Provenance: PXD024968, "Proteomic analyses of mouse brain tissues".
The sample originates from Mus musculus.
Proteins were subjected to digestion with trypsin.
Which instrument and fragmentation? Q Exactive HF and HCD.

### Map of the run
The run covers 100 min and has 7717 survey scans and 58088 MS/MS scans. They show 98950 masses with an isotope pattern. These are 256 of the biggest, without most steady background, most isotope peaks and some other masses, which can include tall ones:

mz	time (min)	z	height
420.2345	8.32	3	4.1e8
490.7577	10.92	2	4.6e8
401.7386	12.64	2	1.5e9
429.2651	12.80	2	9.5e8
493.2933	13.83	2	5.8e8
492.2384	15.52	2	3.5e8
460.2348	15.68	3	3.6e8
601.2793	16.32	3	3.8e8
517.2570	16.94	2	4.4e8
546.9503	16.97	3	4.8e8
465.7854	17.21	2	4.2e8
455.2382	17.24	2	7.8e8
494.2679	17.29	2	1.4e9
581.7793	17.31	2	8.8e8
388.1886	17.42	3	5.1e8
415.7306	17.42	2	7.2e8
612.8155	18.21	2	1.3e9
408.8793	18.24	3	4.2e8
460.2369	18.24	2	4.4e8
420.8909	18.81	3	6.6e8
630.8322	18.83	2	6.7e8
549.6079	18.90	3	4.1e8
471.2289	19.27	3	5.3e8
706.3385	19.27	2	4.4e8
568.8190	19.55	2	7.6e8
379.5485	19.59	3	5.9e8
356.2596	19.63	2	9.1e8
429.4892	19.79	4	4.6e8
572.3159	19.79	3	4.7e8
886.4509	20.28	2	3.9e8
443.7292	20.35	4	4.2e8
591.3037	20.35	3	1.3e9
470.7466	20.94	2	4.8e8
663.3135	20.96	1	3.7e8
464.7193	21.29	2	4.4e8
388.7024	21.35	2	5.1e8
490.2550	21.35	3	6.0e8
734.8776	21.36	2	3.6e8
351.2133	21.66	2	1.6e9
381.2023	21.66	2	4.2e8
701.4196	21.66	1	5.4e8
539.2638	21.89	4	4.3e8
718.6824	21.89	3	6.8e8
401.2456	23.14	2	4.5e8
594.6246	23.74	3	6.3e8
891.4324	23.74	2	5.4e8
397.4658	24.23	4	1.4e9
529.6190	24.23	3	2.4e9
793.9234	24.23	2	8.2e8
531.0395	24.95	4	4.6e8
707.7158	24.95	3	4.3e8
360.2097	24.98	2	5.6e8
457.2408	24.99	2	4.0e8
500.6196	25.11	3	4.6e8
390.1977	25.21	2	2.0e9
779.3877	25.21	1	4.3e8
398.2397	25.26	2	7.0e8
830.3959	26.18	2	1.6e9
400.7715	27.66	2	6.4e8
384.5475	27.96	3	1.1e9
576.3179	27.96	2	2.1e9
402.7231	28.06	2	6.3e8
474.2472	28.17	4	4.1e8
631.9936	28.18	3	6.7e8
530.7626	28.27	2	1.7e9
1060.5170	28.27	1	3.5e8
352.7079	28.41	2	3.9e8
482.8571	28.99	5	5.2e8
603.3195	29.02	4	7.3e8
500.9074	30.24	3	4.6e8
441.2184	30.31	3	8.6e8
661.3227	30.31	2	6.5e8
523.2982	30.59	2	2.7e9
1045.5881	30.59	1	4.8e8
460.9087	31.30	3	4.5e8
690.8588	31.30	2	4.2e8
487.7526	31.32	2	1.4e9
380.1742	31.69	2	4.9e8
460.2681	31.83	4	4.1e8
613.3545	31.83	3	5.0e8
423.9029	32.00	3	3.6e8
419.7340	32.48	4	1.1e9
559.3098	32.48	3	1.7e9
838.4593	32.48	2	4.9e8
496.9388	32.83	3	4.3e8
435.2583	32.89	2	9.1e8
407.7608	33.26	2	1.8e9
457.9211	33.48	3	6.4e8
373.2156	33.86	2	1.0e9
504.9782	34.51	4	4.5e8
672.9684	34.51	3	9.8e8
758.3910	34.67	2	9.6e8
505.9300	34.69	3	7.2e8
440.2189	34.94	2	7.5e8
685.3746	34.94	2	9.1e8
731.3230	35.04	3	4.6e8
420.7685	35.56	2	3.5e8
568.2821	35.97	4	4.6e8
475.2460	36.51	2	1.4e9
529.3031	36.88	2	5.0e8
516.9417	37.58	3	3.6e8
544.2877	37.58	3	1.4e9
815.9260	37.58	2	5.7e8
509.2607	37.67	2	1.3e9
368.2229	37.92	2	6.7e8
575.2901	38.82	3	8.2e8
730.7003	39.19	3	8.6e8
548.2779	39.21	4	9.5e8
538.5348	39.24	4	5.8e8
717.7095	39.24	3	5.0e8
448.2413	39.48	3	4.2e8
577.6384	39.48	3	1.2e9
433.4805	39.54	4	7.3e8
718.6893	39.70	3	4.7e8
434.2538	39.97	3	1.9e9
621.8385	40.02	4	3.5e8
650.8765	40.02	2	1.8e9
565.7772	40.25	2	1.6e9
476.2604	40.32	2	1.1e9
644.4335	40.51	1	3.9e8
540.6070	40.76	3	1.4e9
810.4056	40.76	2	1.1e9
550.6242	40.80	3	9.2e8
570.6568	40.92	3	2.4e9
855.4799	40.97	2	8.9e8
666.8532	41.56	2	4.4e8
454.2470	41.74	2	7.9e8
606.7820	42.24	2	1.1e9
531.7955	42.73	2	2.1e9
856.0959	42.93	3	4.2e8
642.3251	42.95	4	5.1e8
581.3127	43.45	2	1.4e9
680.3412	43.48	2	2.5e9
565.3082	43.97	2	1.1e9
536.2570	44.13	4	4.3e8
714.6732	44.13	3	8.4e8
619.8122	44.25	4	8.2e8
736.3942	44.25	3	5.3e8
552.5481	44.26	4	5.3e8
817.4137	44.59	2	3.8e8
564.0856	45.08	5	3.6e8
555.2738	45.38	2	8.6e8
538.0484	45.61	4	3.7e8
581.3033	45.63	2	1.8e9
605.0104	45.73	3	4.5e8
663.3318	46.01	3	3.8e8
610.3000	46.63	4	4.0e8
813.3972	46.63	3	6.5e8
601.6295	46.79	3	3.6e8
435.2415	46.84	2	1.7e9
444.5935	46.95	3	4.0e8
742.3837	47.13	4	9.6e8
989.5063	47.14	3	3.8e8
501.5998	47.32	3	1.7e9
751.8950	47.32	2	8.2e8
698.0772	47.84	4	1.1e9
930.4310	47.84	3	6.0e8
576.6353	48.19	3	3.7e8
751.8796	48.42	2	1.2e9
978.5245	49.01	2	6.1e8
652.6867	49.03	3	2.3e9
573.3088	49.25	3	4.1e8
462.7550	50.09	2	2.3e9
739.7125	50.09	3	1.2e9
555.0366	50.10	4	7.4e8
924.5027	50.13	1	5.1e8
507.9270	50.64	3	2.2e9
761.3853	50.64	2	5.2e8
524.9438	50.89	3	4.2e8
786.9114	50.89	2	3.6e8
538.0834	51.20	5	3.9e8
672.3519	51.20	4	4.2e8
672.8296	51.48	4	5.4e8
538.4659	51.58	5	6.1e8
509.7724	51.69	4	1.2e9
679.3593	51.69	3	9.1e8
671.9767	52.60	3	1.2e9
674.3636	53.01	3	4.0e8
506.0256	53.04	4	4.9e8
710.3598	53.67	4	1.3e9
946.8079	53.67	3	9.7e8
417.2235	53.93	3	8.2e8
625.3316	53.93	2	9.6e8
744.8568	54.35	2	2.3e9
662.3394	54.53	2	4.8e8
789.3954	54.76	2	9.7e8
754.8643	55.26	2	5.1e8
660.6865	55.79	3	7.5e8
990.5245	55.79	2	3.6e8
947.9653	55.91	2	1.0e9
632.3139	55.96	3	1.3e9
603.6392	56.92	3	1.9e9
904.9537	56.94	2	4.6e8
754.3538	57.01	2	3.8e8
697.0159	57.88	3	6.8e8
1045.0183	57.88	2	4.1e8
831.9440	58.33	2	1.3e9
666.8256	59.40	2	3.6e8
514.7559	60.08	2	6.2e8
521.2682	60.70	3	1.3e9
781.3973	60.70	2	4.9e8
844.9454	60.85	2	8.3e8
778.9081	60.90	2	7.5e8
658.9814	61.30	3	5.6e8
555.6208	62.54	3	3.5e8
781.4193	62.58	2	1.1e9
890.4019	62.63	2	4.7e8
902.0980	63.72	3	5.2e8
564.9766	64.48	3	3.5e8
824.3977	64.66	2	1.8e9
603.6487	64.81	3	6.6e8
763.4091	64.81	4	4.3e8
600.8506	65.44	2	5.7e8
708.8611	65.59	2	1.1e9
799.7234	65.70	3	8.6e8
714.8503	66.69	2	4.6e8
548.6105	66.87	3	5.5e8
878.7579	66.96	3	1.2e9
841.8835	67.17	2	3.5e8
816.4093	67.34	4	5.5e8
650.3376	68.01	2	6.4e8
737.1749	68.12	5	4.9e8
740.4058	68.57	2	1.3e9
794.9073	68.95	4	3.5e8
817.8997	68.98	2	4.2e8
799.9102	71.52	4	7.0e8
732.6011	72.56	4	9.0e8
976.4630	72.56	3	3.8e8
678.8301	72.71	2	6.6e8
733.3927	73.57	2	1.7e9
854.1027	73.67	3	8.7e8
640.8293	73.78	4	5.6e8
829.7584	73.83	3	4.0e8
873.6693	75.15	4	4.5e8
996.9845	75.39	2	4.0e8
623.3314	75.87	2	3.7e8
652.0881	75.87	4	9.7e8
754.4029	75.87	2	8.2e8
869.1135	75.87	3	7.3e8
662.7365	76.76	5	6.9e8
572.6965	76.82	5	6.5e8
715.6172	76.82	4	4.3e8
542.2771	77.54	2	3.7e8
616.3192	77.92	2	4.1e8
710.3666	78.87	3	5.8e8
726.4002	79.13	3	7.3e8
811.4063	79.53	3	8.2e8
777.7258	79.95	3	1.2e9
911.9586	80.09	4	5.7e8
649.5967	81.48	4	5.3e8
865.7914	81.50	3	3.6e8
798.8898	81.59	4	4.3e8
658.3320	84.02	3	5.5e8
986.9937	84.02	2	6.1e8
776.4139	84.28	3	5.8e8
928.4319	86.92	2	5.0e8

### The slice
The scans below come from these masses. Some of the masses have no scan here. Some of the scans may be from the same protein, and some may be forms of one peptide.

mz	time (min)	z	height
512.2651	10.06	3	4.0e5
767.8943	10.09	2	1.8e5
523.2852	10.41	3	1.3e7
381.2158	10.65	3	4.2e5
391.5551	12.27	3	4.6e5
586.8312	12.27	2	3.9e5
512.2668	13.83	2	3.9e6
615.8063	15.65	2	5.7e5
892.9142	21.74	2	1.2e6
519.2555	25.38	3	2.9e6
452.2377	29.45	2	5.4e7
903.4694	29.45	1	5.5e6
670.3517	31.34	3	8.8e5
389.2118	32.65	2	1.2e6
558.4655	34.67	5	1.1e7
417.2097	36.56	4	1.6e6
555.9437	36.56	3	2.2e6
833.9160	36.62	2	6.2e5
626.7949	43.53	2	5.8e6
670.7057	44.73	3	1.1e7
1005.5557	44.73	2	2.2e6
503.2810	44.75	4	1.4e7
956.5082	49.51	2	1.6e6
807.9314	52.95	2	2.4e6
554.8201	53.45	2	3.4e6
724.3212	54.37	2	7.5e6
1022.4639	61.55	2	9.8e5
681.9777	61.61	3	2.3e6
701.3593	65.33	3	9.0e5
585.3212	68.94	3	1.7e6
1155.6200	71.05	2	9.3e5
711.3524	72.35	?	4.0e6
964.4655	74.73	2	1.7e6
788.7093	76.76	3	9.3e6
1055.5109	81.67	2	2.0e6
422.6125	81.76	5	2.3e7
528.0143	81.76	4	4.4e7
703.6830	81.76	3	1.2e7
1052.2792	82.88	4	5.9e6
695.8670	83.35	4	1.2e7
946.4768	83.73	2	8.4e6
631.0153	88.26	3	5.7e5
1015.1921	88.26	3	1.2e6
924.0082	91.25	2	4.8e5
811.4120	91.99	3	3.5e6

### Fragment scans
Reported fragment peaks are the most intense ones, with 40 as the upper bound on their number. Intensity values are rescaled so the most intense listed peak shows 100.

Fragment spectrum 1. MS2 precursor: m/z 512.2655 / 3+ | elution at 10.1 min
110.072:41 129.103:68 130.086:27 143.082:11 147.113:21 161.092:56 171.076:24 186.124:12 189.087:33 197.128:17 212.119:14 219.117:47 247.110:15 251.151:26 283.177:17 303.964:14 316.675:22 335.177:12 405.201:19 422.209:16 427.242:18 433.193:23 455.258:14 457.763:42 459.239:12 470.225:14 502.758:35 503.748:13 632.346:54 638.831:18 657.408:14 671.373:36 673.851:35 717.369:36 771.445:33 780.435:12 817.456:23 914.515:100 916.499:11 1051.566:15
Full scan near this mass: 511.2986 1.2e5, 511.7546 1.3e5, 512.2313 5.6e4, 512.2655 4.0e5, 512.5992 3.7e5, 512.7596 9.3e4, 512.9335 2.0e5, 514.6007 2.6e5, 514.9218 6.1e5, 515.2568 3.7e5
Candidate: TSASHHPGKPLSGMK, 99%
Protein: Ubiquinone biosynthesis O-methyltransferase, mitochondrial (Coq3, Q8BMS4)
Fragment assignments:
110.072  imm H
129.103  y1-H2O+
130.086  y1-NH3+
147.113  y1+
161.092  a2+
171.076  b2-H2O+
186.124  int GK
189.087  b2+
283.177  int PGK
316.675  y6++
335.177  y3+
422.209  y4+
433.193  int ASHH
457.763  y9++
632.346  y6+
673.851  y13++
717.369  y14++
817.456  y8+
914.515  y9+
1051.566  y10+

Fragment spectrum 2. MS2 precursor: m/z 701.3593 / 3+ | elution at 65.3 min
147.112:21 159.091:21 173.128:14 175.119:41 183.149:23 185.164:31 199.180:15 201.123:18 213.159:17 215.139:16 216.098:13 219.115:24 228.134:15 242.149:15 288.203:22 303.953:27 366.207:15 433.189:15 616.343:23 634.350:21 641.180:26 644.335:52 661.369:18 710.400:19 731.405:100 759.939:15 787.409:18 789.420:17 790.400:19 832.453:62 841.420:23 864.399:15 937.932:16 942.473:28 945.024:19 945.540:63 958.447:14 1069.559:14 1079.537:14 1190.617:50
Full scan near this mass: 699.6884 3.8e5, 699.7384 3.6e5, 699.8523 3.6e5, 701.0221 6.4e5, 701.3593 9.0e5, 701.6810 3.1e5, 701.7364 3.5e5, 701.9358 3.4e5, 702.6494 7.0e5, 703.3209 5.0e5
Candidate: unknown

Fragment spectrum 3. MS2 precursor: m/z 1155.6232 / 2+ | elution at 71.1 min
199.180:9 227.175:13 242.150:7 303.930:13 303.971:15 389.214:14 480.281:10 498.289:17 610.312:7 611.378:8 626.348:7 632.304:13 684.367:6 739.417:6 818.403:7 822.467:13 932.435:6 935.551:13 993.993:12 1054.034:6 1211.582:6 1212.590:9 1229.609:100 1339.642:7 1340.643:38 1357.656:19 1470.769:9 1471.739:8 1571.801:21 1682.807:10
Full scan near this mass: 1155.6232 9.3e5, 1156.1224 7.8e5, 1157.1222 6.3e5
Candidate: LLVGDIQTIQPSLNSVNEGGQK, 99%
Protein: Dystrophin (Dmd, P11531)
Fragment assignments:
199.180  a2+
227.175  b2+
242.150  int IQ
389.214  y4+
480.281  b5-H2O+
498.289  b5+
611.378  b6+
632.304  y6+
818.403  y8+
822.467  b8-H2O+
932.435  y9+
935.551  b9-H2O+
1211.582  y12-H2O+
1212.590  y12-NH3+
1229.609  y12+
1339.642  y13-H2O+
1340.643  y13-NH3+
1357.656  y13+
1470.769  y14+
1571.801  y15+
1682.807  y16-NH3+

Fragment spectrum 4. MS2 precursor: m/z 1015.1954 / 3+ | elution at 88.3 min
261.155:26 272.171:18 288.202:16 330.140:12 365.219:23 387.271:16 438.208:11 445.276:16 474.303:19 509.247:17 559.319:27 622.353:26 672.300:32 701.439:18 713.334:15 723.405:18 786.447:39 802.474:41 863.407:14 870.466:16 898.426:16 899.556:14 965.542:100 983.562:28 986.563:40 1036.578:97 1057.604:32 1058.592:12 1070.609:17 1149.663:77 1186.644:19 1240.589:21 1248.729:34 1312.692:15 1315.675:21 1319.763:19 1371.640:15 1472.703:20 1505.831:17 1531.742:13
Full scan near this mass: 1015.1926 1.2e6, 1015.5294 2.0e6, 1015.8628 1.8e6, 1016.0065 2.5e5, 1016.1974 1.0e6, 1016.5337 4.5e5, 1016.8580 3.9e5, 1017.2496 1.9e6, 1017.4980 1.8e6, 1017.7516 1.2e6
Candidate: ASHAAAYPWEGVNALDAAVLAYTNLSVLR, 99%
Protein: Xaa-Arg dipeptidase (Pm20d2, A3KG59)
Fragment assignments:
288.202  y2+
387.271  y3+
438.208  b5+
474.303  y4+
509.247  b6+
672.300  b7+
701.439  y6+
713.334  b14++
802.474  y7+
898.426  b18++
965.542  y8+
1036.578  y9+
1149.663  y10+
1186.644  y22++
1240.589  b12+
1248.729  y11+
1319.763  y12+
1505.831  y14+

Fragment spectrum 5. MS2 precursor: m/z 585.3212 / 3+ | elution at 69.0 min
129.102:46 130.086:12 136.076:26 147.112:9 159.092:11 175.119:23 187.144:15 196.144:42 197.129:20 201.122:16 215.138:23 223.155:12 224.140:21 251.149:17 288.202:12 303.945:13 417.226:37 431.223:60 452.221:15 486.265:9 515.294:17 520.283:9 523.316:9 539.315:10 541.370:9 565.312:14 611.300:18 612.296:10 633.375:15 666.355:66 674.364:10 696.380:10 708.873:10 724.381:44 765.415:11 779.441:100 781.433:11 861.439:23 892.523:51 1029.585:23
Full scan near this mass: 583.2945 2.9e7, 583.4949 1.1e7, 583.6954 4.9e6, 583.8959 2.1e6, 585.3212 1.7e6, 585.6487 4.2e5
Candidate: [Gln->pyro-Glu]-QLLNC[Carbamidomethyl]LHIITLYNR, 99%
Protein: Glycogen phosphorylase, muscle form (Pygm, Q9WUB3) (or a close relative)
Fragment assignments:
136.076  imm Y
175.119  y1+
187.144  int IT-CO
197.129  a2+
215.138  int IT
223.155  int LH-CO
251.149  int LH
452.221  y3+
515.294  y8++
565.312  y4+
666.355  y5+
708.873  y11++
765.415  y12++
779.441  y6+
892.523  y7+
1029.585  y8+

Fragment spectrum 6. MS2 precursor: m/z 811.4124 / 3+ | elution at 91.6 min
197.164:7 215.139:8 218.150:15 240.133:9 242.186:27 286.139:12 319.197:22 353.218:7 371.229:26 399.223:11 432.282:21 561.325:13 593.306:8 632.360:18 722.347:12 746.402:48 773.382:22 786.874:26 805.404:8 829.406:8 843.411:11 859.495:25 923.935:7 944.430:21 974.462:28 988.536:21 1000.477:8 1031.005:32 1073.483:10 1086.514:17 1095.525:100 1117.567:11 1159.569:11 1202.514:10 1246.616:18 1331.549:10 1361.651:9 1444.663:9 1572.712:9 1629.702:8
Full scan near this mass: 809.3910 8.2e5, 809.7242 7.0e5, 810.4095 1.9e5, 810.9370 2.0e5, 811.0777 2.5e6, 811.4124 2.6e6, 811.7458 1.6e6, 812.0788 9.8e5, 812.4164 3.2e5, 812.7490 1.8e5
Candidate: unidentified
Some peaks fit a peptide that may have been co-isolated: IKELTERAEDEEEINAELTAK/3 at m/z 811.08, with y2+ 218.150, b2+ 242.186, y3+ 319.197, b3+ 371.229, y4+ 432.282, y5+ 561.325, y6+ 632.360, y7+ 746.402, y9+ 988.536, y10+ 1117.567, y11+ 1246.616, y12+ 1361.651

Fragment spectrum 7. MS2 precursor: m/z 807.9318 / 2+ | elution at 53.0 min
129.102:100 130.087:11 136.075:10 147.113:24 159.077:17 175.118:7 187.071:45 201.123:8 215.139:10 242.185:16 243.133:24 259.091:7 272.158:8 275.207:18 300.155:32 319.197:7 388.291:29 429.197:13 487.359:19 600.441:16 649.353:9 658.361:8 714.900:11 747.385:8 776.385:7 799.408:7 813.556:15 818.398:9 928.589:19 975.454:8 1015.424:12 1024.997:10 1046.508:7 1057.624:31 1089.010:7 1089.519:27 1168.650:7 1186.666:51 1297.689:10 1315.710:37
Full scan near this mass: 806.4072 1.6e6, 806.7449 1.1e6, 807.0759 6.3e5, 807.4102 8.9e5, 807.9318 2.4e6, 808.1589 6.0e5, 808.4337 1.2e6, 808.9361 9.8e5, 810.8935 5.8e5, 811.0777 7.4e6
Candidate: ADLEEVVKVC[Carbamidomethyl]PSLR, 90%
Protein: Tetratricopeptide repeat protein 22 (Ttc22, Q8C159)
Fragment assignments:
159.077  a2+
175.118  y1+
187.071  b2+
201.123  int SL
215.139  int LE-CO
243.133  int LE
259.091  int EE
272.158  a3+
300.155  b3+
429.197  b4+
649.353  y11-H2O++
658.361  y11++
714.900  y12++
799.408  prec-NH3++
1057.624  y9+
1168.650  y10-H2O+
1186.666  y10+
1297.689  y11-H2O+
1315.710  y11+

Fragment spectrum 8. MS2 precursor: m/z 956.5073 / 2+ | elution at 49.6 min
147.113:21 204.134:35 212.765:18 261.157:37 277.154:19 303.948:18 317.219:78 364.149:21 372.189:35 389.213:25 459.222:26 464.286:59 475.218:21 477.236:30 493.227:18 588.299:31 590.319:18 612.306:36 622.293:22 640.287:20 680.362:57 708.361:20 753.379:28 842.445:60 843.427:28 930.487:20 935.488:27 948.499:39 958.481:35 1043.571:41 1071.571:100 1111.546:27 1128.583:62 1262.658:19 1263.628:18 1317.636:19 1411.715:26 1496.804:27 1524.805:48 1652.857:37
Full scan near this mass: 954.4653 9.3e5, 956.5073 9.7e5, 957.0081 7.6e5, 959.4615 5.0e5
Candidate: no peptide assigned
Some peaks fit a peptide that may have been co-isolated: RQFAAQANAIGPWIQNK/2 at m/z 957.01, with y1+ 147.113, y2+ 261.157, y3+ 389.213, b9+ 958.481, b10+ 1071.571, b11+ 1128.583, b13+ 1411.715, b14+ 1524.805, b15+ 1652.857

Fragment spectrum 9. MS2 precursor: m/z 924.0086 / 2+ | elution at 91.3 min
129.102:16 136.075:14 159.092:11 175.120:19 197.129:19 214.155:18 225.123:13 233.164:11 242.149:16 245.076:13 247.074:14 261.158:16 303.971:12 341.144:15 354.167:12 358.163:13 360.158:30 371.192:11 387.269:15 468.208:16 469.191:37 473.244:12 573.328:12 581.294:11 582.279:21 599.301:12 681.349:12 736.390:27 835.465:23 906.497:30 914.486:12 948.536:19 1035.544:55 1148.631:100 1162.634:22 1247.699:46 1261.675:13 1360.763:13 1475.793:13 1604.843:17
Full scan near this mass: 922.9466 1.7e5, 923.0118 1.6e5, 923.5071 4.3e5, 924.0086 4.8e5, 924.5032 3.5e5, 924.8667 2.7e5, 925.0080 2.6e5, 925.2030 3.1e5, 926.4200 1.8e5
Candidate: QLEDLVIEAVYADVLR with an M+1 precursor, 90%
Protein: COP9 signalosome complex subunit 7a (Cops7a, Q9CZ04)
Fragment assignments:
136.075  imm Y
175.120  y1+
214.155  a2+
225.123  b2-NH3+
242.149  b2+
245.076  int ED
354.167  b3-NH3+
358.163  int LED
371.192  b3+
387.269  y3+
468.208  b4-H2O+
469.191  b4-NH3+
573.328  y5+
581.294  b5-H2O+
582.279  b5-NH3+
599.301  b5+
681.349  b6-NH3+
736.390  y6+
835.465  y7+
906.497  y8+
914.486  prec-H2O++
1035.544  y9+
1148.631  y10+
1247.699  y11+
1360.763  y12+
1475.793  y13+
1604.843  y14+

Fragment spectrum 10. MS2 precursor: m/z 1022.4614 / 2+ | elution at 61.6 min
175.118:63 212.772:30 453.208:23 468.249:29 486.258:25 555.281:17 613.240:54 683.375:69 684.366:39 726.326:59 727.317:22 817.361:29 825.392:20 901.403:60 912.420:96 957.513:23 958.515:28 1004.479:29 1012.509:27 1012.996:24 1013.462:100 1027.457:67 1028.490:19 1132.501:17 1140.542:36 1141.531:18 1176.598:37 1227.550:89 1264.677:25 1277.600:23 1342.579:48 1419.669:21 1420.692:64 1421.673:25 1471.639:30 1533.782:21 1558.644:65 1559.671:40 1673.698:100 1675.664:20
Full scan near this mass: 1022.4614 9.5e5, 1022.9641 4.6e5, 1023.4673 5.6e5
Candidate: ELKDSEDSLDSVLC[Carbamidomethyl]YDR, 99%
Protein: Kelch-like protein 40 (Klhl40, Q9D783)
Fragment assignments:
175.118  y1+
453.208  y3+
468.249  b4-H2O+
486.258  b4+
555.281  b5-H2O+
613.240  y4+
726.326  y5+
727.317  y12-H2O++
817.361  b7+
825.392  y6+
901.403  y15++
912.420  y7+
1013.462  prec-H2O++
1027.457  y8+
1132.501  b10+
1140.542  y9+
1227.550  y10+
1342.579  y11+
1471.639  y12+
1558.644  y13+
1673.698  y14+

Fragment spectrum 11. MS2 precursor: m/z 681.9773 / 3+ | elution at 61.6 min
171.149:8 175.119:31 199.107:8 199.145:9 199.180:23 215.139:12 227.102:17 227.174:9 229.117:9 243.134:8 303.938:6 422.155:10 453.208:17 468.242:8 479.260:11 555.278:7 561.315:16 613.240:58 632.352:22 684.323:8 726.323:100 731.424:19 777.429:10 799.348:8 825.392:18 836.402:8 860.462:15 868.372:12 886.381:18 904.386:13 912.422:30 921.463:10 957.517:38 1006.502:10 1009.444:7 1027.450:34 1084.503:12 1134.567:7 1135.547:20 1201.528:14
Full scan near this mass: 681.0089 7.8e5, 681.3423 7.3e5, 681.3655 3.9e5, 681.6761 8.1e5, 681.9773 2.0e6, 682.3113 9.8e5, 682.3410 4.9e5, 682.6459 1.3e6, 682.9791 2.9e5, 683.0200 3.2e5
The same neutral mass as scan 10, at another charge and at about the same time. Recurring here: that scan's y1+, y3+, y4+, y5+, y6+, y7+ and y8+.
Candidate: ELKDSEDSLDSVLC[Carbamidomethyl]YDR, 99%
Protein: Kelch-like protein 40 (Klhl40, Q9D783)
Fragment assignments:
175.119  y1+
215.139  a2+
229.117  int LD
243.134  b2+
453.208  y3+
468.242  b4-H2O+
555.278  b5-H2O+
613.240  y4+
684.323  b6-H2O+
726.323  y5+
799.348  b7-H2O+
825.392  y6+
886.381  b8-H2O+
904.386  b8+
912.422  y7+
1009.444  y8-H2O+
1027.450  y8+
1201.528  b11-H2O+

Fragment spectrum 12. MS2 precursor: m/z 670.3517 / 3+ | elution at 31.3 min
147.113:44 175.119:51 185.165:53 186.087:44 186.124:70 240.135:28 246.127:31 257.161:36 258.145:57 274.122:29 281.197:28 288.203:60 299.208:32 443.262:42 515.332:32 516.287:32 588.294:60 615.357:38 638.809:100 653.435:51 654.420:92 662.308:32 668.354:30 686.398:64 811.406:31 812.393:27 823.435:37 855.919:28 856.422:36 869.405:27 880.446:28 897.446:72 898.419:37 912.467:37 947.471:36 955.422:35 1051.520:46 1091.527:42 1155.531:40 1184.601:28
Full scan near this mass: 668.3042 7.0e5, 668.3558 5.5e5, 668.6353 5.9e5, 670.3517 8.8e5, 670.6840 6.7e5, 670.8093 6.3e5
Candidate: GKLDSWKEGPHTVDAIQK, 60%
Protein: Dystrophin (Dmd, P11531), if the peptide is right
Fragment assignments:
147.113  y1+
186.124  b2+
257.161  y2-H2O+
258.145  y2-NH3+
281.197  b3-H2O+
299.208  b3+
811.406  b15++
855.919  y15++
856.422  y15++ isotope
912.467  y16++

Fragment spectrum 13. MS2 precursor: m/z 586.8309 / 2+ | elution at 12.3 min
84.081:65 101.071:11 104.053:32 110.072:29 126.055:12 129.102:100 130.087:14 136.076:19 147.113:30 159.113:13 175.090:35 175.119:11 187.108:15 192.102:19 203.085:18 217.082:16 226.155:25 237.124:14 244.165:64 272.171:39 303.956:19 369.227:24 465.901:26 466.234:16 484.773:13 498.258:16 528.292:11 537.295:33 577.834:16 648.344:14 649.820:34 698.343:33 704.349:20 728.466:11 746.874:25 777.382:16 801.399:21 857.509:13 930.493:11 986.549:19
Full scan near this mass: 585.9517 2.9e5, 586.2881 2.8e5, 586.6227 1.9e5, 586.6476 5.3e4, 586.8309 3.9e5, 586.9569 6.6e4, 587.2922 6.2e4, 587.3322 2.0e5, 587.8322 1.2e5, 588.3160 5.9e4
Candidate: VSEEDKLKPK, 99%
Protein: Probable leucine--tRNA ligase, mitochondrial (Lars2, Q8VDC0)
Fragment assignments:
84.081  imm K-NH3
129.102  y1-H2O+
130.087  y1-NH3+
147.113  y1+
159.113  a2+
187.108  b2+
226.155  y2-H2O+
244.165  y2+
484.773  y8-H2O++
528.292  y9-H2O++
537.295  y9++
728.466  y6+
801.399  b7+
857.509  y7+
986.549  y8+

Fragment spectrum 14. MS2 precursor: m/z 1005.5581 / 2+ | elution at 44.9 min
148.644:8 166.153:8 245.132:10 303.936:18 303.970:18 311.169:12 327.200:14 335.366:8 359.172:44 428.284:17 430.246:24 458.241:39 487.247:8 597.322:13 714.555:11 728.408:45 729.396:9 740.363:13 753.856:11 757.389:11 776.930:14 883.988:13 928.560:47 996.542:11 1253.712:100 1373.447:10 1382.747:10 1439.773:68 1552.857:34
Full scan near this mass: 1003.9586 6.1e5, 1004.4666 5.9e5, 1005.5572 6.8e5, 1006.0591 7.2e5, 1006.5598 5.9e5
Candidate: IMNVIGEPIDERGPIKTK, 90%
Protein: ATP synthase F(1) complex catalytic subunit beta, mitochondrial (Atp5f1b, P56480)
Fragment assignments:
245.132  b2+
327.200  int NVI
359.172  b3+
430.246  a4+
458.241  b4+
729.396  a7+
740.363  b7-NH3+
757.389  b7+
776.930  y14++
928.560  y8+
996.542  prec-H2O++
1253.712  y11+
1382.747  y12+
1439.773  y13+
1552.857  y14+

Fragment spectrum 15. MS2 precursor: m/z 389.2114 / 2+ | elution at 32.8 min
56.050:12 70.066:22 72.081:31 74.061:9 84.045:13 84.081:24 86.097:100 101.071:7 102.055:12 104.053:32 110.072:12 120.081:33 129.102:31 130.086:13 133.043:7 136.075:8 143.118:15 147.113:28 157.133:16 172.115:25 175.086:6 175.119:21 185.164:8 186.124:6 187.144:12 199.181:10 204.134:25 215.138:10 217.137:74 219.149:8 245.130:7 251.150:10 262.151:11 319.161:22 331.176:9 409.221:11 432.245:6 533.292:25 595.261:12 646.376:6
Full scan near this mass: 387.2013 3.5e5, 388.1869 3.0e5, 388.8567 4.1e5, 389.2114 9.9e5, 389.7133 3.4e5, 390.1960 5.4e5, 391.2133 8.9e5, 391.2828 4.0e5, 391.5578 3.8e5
Candidate: MITIDGK, 99%
Protein: small monomeric GTPase (Rab2a, Q6PDZ3)
Fragment assignments:
74.061  imm T
84.081  imm K-NH3
86.097  imm L/I
104.053  imm M
129.102  y1-H2O+
130.086  y1-NH3+
147.113  y1+
186.124  y2-H2O+
187.144  int IT-CO
204.134  y2+
215.138  int IT
217.137  a2+
245.130  b2+
319.161  y3+
432.245  y4+
533.292  y5+
646.376  y6+

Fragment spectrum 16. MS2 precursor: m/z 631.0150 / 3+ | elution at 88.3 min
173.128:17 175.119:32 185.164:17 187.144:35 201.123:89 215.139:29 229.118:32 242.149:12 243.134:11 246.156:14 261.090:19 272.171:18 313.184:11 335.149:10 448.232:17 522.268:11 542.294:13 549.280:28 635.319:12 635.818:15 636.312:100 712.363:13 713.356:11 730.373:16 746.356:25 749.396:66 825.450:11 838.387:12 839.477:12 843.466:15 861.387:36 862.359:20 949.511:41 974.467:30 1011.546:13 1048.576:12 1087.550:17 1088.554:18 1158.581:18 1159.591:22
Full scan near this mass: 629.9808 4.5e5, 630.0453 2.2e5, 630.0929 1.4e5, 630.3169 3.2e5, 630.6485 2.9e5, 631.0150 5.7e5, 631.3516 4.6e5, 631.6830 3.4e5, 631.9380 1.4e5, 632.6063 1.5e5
Candidate: LSNQVSTIVSLLSTLC[Carbamidomethyl]R, 99%
Protein: E3 ubiquitin-protein ligase HECTD1 (Hectd1, Q69ZR2)
Fragment assignments:
173.128  a2+
175.119  y1+
187.144  int TI-CO
201.123  b2+
215.139  int TI
335.149  y2+
448.232  y3+
542.294  b5+
549.280  y4+
636.312  y5+
712.363  b7-H2O+
730.373  b7+
749.396  y6+
825.450  b8-H2O+
949.511  y8+
1011.546  b10-H2O+
1048.576  y9+

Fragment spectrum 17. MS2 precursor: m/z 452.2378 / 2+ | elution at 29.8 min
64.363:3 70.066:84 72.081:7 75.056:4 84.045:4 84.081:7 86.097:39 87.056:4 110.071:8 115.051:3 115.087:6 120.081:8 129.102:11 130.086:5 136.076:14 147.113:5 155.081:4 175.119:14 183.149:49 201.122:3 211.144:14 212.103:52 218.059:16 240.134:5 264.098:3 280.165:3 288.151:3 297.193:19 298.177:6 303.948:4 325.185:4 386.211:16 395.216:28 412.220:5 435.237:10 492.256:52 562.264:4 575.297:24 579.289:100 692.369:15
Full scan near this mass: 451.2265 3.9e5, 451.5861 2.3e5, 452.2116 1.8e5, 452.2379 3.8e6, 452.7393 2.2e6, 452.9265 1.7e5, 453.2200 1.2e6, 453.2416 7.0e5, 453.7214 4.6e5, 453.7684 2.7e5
Candidate: GGPLSGPYR, 99%
Protein: Carbonic anhydrase 3 (Ca3, P16015)
Fragment assignments:
70.066  imm P
86.097  imm L/I
87.056  a2+
115.051  b2+
136.076  imm Y
155.081  int GP
175.119  y1+
183.149  int PL-CO
201.122  int LS
211.144  int PL
212.103  b3+
280.165  int PLS-H2O
297.193  a4+
298.177  int PLS
325.185  b4+
386.211  y7-H2O++
395.216  y7++
412.220  b5+
435.237  y3+
492.256  y4+
562.264  y5-NH3+
579.289  y5+
692.369  y6+

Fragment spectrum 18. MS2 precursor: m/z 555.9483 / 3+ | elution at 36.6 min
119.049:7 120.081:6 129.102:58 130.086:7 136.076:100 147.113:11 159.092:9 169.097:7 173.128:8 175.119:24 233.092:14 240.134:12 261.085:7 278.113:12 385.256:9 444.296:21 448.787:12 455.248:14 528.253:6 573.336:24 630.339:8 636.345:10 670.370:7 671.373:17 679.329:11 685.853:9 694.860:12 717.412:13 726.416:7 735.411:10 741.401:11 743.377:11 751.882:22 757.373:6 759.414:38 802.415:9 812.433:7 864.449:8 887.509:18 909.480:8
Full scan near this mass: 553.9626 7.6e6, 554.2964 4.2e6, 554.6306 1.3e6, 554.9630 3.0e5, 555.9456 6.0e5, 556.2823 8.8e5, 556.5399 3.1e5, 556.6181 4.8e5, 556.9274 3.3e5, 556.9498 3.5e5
Candidate: YNEDEKKWEGVLR, 99%
Protein: Kelch-like protein 40 (Klhl40, Q9D783)
Fragment assignments:
136.076  imm Y
159.092  imm W
175.119  y1+
261.085  b2-NH3+
278.113  b2+
444.296  y4+
573.336  y5+
630.339  y10++
685.853  y11-H2O++
694.860  y11++
741.401  y6-H2O+
743.377  y12-NH3++
751.882  y12++
759.414  y6+
887.509  y7+

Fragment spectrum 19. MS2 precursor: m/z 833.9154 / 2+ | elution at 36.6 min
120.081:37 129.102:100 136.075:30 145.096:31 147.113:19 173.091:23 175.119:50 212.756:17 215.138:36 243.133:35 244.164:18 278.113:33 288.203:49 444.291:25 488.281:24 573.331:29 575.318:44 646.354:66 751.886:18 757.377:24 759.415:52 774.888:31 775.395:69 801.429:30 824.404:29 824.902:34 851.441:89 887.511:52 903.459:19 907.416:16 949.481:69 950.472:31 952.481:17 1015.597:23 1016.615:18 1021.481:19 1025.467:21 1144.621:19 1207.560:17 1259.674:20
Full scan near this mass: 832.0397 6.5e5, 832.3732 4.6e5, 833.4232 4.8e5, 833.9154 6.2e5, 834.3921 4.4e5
Candidate: YNEDEKKWEGVLR with an M+1 precursor, 99%
Protein: Kelch-like protein 40 (Klhl40, Q9D783)
Fragment assignments:
136.075  imm Y
175.119  y1+
278.113  b2+
288.203  y2+
444.291  y4+
573.331  y5+
751.886  y12++
759.415  y6+
824.404  prec-H2O++
824.902  prec-NH3++
887.511  y7+
907.416  b7+
1015.597  y8+
1259.674  y10+

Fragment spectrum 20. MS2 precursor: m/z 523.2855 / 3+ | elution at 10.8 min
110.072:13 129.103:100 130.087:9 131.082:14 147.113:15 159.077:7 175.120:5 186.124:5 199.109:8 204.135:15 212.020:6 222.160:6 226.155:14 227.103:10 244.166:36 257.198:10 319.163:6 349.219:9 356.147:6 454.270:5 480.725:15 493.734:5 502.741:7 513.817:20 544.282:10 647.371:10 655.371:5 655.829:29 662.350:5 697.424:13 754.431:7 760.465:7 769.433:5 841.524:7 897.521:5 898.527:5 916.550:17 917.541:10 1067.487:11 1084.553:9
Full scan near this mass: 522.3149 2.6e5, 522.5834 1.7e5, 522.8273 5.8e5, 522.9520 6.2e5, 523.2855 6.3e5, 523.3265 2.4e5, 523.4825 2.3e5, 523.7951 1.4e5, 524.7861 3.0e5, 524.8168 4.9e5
Candidate: KKPEEEEPKVEPK with an M+1 precursor, 80%
Protein: Titin (Ttn, A2ASS6), if the peptide is right
Fragment assignments:
129.103  b2++
130.087  y1-NH3+
147.113  y1+
199.109  int PE-CO
226.155  y2-H2O+
227.103  int PE
244.166  y2+
257.198  b2+
349.219  y6++
356.147  int PEE
454.270  y4-H2O+
655.829  y11++
662.350  b11++
697.424  y6+
1084.553  y9+

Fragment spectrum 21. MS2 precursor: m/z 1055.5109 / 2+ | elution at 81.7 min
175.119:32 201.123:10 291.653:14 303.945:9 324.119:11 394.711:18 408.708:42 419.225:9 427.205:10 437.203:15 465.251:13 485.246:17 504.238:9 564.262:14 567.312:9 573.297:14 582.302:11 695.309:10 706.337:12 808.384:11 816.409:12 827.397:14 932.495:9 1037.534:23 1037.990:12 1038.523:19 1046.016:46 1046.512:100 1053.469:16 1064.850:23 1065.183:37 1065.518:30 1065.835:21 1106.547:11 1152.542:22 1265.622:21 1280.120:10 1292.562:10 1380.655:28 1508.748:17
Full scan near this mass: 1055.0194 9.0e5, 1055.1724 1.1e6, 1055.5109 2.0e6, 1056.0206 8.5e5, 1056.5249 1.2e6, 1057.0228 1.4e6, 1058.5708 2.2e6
Candidate: Q[Deamidated]PDLFKDIVNMLMHHDR, 85%
Protein: Glycogen phosphorylase, muscle form (Pygm, Q9WUB3)
Fragment assignments:
175.119  y1+
324.119  b3-H2O+
427.205  y3+
437.203  b4-H2O+
564.262  y4+
695.309  y5+
808.384  y6+
827.397  b7-H2O+
1046.512  prec-H2O++
1053.469  y8+
1152.542  y9+
1265.622  y10+
1380.655  y11+
1508.748  y12+

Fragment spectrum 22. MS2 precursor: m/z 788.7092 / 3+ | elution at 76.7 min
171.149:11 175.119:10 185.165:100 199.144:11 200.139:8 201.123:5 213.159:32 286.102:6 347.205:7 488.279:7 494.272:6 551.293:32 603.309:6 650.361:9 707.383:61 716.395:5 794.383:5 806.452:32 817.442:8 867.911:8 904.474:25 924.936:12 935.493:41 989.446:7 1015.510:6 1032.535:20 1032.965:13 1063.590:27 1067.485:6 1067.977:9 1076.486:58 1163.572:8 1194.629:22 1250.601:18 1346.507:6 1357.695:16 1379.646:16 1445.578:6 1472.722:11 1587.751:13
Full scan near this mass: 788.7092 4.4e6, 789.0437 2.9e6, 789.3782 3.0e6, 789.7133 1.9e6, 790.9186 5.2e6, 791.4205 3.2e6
Candidate: LVSSENFDDYMKEVGVGFATR, 99%
Protein: Fatty acid-binding protein, adipocyte (Fabp4, P04117)
Fragment assignments:
175.119  y1+
185.165  a2+
213.159  b2+
347.205  y3+
494.272  y4+
551.293  y5+
650.361  y6+
707.383  y7+
794.383  y14++
806.452  y8+
867.911  y15++
924.936  y16++
935.493  y9+
989.446  y17++
1032.965  y18++
1063.590  y10+
1067.485  y19-H2O++
1067.977  y19-NH3++
1076.486  y19++
1194.629  y11+
1357.695  y12+
1472.722  y13+
1587.751  y14+
Another precursor seems to contribute: VVESMQSTLDAEIR/2 at m/z 789.40, with b2+ 199.144, y5+ 603.309, y6+ 716.395, y7+ 817.442, y8+ 904.474, y9+ 1032.535, y10+ 1163.572, y11+ 1250.601, y12+ 1379.646

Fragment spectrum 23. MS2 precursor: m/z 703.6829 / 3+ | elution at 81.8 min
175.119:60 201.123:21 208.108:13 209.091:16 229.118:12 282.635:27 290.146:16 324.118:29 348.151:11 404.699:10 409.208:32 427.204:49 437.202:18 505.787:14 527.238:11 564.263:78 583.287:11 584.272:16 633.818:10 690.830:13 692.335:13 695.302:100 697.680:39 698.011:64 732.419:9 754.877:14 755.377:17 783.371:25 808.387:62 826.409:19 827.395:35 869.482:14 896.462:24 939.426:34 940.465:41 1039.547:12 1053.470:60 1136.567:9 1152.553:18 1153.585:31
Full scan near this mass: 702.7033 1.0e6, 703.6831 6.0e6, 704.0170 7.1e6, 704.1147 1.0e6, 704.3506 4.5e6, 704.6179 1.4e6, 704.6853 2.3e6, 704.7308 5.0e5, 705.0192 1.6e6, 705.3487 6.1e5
Against scan 21, this peptide measures about 0.98 Da lighter. The peaks in common include that scan's y1+, y3+, y4+, y5+, y6+ and y8+.
Candidate: QPDLFKDIVNMLMHHDR, 99%
Protein: Glycogen phosphorylase, muscle form (Pygm, Q9WUB3)
Fragment assignments:
175.119  y1+
201.123  int DL-CO
208.108  b2-H2O+
209.091  b2-NH3+
229.118  int DL
282.635  y4++
290.146  y2+
324.118  b3-NH3+
348.151  y5++
404.699  y6++
427.204  y3+
437.202  b4-NH3+
527.238  y8++
564.263  y4+
583.287  b5-H2O+
584.272  b5-NH3+
690.830  y11++
695.302  y5+
697.680  prec-H2O+++
698.011  prec-NH3+++
754.877  y12++
755.377  y12++ isotope
808.387  y6+
826.409  b7-H2O+
827.395  b7-NH3+
939.426  y7+
1039.547  b9-NH3+
1053.470  y8+
1153.585  b10-NH3+

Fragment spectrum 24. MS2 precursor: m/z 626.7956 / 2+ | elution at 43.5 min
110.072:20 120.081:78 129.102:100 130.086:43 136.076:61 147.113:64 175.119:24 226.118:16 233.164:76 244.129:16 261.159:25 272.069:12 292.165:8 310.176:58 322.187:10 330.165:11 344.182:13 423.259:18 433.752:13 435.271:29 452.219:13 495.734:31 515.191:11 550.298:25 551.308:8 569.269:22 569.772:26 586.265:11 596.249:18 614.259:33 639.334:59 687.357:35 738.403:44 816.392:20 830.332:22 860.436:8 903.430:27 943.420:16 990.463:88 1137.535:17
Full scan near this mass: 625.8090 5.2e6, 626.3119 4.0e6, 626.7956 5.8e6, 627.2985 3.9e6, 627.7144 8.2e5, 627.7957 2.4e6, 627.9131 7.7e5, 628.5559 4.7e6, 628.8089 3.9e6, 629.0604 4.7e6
Candidate: C[Carbamidomethyl]Q[Ammonia-loss]DKVSELYK, 75%
Protein: Glycogen phosphorylase, muscle form (Pygm, Q9WUB3), if the peptide is right
Fragment assignments:
129.102  y1-H2O+
130.086  y1-NH3+
136.076  imm Y
147.113  y1+
272.069  b2+
292.165  y2-H2O+
310.176  y2+
330.165  int SEL
423.259  y3+
433.752  y7++
515.191  b4+
586.265  a5+
596.249  b5-H2O+
614.259  b5+
639.334  y5+
738.403  y6+
830.332  b7+
943.420  b8+

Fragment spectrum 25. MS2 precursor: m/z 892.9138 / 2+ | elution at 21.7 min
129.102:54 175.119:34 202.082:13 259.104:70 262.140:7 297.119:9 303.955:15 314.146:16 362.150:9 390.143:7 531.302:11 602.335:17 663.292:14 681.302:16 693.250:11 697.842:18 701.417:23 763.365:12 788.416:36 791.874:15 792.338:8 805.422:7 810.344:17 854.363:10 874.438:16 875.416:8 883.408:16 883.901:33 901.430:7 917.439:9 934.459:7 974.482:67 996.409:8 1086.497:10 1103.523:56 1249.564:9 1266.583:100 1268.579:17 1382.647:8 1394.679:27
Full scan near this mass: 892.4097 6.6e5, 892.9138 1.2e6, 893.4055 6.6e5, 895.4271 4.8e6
Candidate: SNGMKYEGEWANNKR with an M+1 precursor, 99%
Protein: Junctophilin-1 (Jph1, Q9ET80)
Fragment assignments:
175.119  y1+
202.082  b2+
259.104  b3+
362.150  a4+
390.143  b4+
531.302  y4+
602.335  y5+
663.292  b6-H2O+
681.302  b6+
697.842  y11++
763.365  y12++
788.416  y6+
791.874  y13++
792.338  b7-H2O+
810.344  b7+
883.408  prec-H2O++
883.901  prec-NH3++
974.482  y8+
996.409  b9+
1086.497  y9-NH3+
1103.523  y9+
1249.564  y10-NH3+
1266.583  y10+
1394.679  y11+

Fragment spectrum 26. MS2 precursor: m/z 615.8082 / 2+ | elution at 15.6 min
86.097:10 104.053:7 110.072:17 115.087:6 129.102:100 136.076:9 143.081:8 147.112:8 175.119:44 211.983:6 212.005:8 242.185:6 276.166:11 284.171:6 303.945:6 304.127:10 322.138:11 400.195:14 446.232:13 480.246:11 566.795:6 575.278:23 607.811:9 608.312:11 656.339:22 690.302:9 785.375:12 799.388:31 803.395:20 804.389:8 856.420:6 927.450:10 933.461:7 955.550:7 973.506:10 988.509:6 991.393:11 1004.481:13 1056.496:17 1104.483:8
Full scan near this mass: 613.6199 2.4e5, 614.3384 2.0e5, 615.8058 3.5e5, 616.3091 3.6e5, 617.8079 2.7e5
Candidate: AAERIDEAAER, 99%
Protein: Xaa-Arg dipeptidase (Pm20d2, A3KG59)
Fragment assignments:
86.097  imm L/I
115.087  a2+
143.081  b2+
175.119  y1+
446.232  y4+
480.246  y8++
575.278  y5+
656.339  b6+
690.302  y6+
785.375  b7+
803.395  y7+
856.420  b8+
927.450  b9+
1056.496  b10+

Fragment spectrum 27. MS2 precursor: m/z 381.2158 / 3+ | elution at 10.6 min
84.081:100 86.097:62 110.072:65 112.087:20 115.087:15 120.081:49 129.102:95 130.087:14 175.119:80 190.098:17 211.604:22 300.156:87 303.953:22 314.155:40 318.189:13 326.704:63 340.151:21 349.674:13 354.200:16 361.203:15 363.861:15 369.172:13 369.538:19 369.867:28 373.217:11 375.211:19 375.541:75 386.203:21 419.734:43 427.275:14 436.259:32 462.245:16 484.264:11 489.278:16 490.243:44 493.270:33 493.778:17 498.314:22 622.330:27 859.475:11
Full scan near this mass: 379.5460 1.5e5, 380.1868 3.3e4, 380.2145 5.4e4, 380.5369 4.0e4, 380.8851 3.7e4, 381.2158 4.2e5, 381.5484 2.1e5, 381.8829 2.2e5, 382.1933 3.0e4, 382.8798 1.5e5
Candidate: FRGEHALRR, 99%
Protein: NADH dehydrogenase [ubiquinone] iron-sulfur protein 8, mitochondrial (Ndufs8, Q8K3J1)
Fragment assignments:
86.097  imm L/I
110.072  imm H
112.087  imm R-NH3
120.081  imm F
175.119  y1+
314.155  b5++
318.189  y5-NH3++
326.704  y5++
349.674  b6++
361.203  b3+
375.211  prec-H2O+++
375.541  prec-NH3+++
419.734  y7++
427.275  y3-NH3+
462.245  a4+
484.264  b8++
489.278  y8-NH3++
490.243  b4+
498.314  y4-NH3+

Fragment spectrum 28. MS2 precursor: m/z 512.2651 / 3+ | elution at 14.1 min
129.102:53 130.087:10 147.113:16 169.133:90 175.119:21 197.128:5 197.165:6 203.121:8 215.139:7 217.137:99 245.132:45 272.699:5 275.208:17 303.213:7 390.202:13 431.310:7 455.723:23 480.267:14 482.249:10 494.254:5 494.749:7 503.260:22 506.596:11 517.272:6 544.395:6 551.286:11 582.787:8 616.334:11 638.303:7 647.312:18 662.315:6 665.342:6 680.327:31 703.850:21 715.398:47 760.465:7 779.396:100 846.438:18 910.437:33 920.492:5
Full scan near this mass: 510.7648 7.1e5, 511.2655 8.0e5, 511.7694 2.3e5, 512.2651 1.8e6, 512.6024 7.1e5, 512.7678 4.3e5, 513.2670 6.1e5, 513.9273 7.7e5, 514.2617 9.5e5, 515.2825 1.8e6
Candidate: KLEENLQEFEQK, 99%
Protein: Apolipoprotein L 11a (Apol11a, E9PZG0)
Fragment assignments:
129.102  y1-H2O+
130.087  y1-NH3+
147.113  y1+
506.596  prec-NH3+++
551.286  y4+
582.787  y9++
638.303  y10-H2O++
647.312  y10++
662.315  y5-H2O+
680.327  y5+
703.850  y11++

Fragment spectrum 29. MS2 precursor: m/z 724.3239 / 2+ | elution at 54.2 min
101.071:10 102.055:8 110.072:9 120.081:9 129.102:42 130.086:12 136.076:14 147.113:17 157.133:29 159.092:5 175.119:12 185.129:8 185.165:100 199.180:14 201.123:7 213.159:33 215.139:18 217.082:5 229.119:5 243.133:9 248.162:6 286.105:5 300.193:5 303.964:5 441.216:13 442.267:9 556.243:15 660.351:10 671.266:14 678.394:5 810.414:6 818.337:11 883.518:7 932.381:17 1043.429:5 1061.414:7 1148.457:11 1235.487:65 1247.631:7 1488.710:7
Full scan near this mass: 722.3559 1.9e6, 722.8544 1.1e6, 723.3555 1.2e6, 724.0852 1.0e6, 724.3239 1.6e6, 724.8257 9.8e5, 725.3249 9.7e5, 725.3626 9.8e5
Against scan 22, the neutral mass is about 916.47 Da lighter. Recurring here: that scan's b2+. Shifted by that mass: scan 22's y10+ to 147.113 (y1+ here), y12+ to 441.216 (y3+ here), y13+ to 556.243 (y4+ here), y14+ to 671.266 (y5+ here).
Candidate: LVSSENFDDYMK, 99%
Protein: Fatty acid-binding protein, adipocyte (Fabp4, P04117)
Fragment assignments:
102.055  imm E
120.081  imm F
129.102  y1-H2O+
130.086  y1-NH3+
136.076  imm Y
147.113  y1+
185.165  a2+
213.159  b2+
217.082  int SE
300.193  b3+
441.216  y3+
556.243  y4+
671.266  y5+
818.337  y6+
932.381  y7+
1061.414  y8+
1148.457  y9+
1235.487  y10+

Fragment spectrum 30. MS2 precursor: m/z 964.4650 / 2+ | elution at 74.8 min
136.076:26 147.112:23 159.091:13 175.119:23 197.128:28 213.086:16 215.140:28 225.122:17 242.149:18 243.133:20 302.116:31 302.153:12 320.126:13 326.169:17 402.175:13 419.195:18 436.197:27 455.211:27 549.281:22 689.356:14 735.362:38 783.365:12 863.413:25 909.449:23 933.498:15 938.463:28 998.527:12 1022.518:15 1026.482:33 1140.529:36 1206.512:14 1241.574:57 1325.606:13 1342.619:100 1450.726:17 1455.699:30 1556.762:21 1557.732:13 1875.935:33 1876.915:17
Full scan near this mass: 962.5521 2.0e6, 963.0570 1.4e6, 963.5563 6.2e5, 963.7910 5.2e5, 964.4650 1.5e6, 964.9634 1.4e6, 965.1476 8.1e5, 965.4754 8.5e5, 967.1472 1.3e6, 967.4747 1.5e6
Candidate: ELETLTTNYQWLC[Carbamidomethyl]TR, 99%
Protein: Dystrophin (Dmd, P11531)
Fragment assignments:
136.076  imm Y
159.091  imm W
175.119  y1+
215.140  a2+
225.122  b2-H2O+
243.133  b2+
436.197  y3+
455.211  b4-H2O+
549.281  y4+
735.362  y5+
863.413  y6+
1026.482  y7+
1140.529  y8+
1241.574  y9+
1325.606  y10-NH3+
1342.619  y10+
1455.699  y11+
1556.762  y12+

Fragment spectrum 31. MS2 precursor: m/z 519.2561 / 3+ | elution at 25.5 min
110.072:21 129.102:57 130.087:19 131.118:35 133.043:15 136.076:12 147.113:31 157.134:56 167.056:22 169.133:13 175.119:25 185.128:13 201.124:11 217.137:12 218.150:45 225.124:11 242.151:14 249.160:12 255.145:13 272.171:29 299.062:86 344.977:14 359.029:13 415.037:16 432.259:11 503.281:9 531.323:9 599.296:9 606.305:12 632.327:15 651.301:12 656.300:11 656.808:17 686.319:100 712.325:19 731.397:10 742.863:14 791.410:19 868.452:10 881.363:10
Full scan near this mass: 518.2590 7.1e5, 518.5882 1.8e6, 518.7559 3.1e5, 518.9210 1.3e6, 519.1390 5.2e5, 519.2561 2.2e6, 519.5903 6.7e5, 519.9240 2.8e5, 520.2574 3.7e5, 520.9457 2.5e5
Candidate: unassigned

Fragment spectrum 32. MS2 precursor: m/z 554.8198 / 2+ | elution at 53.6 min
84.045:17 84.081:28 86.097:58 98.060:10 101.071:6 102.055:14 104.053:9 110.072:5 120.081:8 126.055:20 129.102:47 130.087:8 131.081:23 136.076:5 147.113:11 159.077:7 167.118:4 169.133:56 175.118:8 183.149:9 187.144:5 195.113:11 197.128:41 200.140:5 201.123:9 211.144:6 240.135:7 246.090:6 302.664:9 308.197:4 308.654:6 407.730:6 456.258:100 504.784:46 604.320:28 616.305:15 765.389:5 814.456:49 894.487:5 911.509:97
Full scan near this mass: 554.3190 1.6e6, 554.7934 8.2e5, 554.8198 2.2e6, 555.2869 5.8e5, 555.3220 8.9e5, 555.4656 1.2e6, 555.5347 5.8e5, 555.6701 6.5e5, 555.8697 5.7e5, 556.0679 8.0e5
Candidate: VPPPLPQFGR with an M+1 precursor, 80%
Protein: Creatine kinase S-type, mitochondrial (Ckmt2, Q6P8J7), if the peptide is right
Fragment assignments:
84.045  imm Q-NH3
86.097  imm L/I
101.071  imm Q
120.081  imm F
167.118  int PP-CO
169.133  a2+
175.118  y1+
183.149  int PL-CO
195.113  int PP
197.128  b2+
211.144  int PL
302.664  y5++
308.197  int PPL
407.730  y7++
456.258  y8++
504.784  y9++
604.320  y5+
814.456  y7+
894.487  y8-NH3+
911.509  y8+

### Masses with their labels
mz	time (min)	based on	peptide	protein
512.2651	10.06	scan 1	TSASHHPGKPLSGMK	Coq3
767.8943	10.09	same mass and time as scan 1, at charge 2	TSASHHPGKPLSGMK	Coq3
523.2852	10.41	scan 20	KKPEEEEPKVEPK with an M+1 precursor (uncertain)	Ttn, if the peptide is right
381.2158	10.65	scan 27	FRGEHALRR	Ndufs8
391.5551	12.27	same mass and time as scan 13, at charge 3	VSEEDKLKPK	Lars2
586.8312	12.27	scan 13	VSEEDKLKPK	Lars2
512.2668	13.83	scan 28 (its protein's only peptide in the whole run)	KLEENLQEFEQK	Apol11a (rests on one peptide)
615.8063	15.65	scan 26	AAERIDEAAER	Pm20d2
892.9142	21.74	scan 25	SNGMKYEGEWANNKR with an M+1 precursor	Jph1
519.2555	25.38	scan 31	unassigned	-
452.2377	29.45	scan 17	GGPLSGPYR	Ca3
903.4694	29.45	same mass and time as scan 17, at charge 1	GGPLSGPYR	Ca3
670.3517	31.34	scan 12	GKLDSWKEGPHTVDAIQK (uncertain)	Dmd, if the peptide is right
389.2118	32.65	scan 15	MITIDGK	Rab2a
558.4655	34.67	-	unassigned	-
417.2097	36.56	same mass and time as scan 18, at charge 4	YNEDEKKWEGVLR	Klhl40
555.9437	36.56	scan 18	YNEDEKKWEGVLR	Klhl40
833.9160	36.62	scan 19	YNEDEKKWEGVLR with an M+1 precursor	Klhl40
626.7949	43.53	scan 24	C[Carbamidomethyl]Q[Ammonia-loss]DKVSELYK (uncertain)	Pygm, if the peptide is right
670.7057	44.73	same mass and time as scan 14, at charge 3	IMNVIGEPIDERGPIKTK	Atp5f1b
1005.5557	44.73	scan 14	IMNVIGEPIDERGPIKTK	Atp5f1b
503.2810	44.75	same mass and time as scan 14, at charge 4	IMNVIGEPIDERGPIKTK	Atp5f1b
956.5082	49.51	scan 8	unassigned	-
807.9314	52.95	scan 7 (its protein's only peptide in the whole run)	ADLEEVVKVC[Carbamidomethyl]PSLR	Ttc22 (rests on one peptide)
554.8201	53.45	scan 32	VPPPLPQFGR with an M+1 precursor (uncertain)	Ckmt2, if the peptide is right
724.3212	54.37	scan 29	LVSSENFDDYMK	Fabp4
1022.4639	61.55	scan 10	ELKDSEDSLDSVLC[Carbamidomethyl]YDR	Klhl40
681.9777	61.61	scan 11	ELKDSEDSLDSVLC[Carbamidomethyl]YDR	Klhl40
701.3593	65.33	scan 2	unassigned	-
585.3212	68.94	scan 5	[Gln->pyro-Glu]-QLLNC[Carbamidomethyl]LHIITLYNR	Pygm (or a close relative)
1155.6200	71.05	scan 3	LLVGDIQTIQPSLNSVNEGGQK	Dmd
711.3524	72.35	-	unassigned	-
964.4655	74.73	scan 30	ELETLTTNYQWLC[Carbamidomethyl]TR	Dmd
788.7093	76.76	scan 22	LVSSENFDDYMKEVGVGFATR	Fabp4
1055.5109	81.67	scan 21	Q[Deamidated]PDLFKDIVNMLMHHDR	Pygm
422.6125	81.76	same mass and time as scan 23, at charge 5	QPDLFKDIVNMLMHHDR	Pygm
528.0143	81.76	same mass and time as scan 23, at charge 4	QPDLFKDIVNMLMHHDR	Pygm
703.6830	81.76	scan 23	QPDLFKDIVNMLMHHDR	Pygm
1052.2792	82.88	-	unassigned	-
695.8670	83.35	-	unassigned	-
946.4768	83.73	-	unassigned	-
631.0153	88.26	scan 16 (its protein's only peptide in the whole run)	LSNQVSTIVSLLSTLC[Carbamidomethyl]R	Hectd1 (rests on one peptide)
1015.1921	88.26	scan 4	ASHAAAYPWEGVNALDAAVLAYTNLSVLR	Pm20d2
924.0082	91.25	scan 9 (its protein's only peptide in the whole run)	QLEDLVIEAVYADVLR with an M+1 precursor	Cops7a (rests on one peptide)
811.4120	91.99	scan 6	unassigned	-

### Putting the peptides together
- Scans 3 and 30: 2 peptides of Dystrophin (Dmd, P11531). These scans cover residues 1095-1116 and 1241-1255 of its 3678 residues. Scan 12 may belong here too.
- Scans 4 and 26: 2 peptides of Xaa-Arg dipeptidase (Pm20d2, A3KG59). These scans cover residues 26-36 and 209-237 of its 431 residues.
- Scans 5, 21 and 23: 2 peptides of Glycogen phosphorylase, muscle form (Pygm, Q9WUB3). These scans cover residues 577-590 and 755-771 of its 842 residues. 1 of the peptides could also come from a close relative. Scan 24 may belong here too.
- Scans 10, 11, 18 and 19: 2 peptides of Kelch-like protein 40 (Klhl40, Q9D783). These scans cover residues 421-437 and 586-598 of its 621 residues.
- Scans 22 and 29: 2 peptides of Fatty acid-binding protein, adipocyte (Fabp4, P04117). These scans cover residues 11-31 of its 132 residues.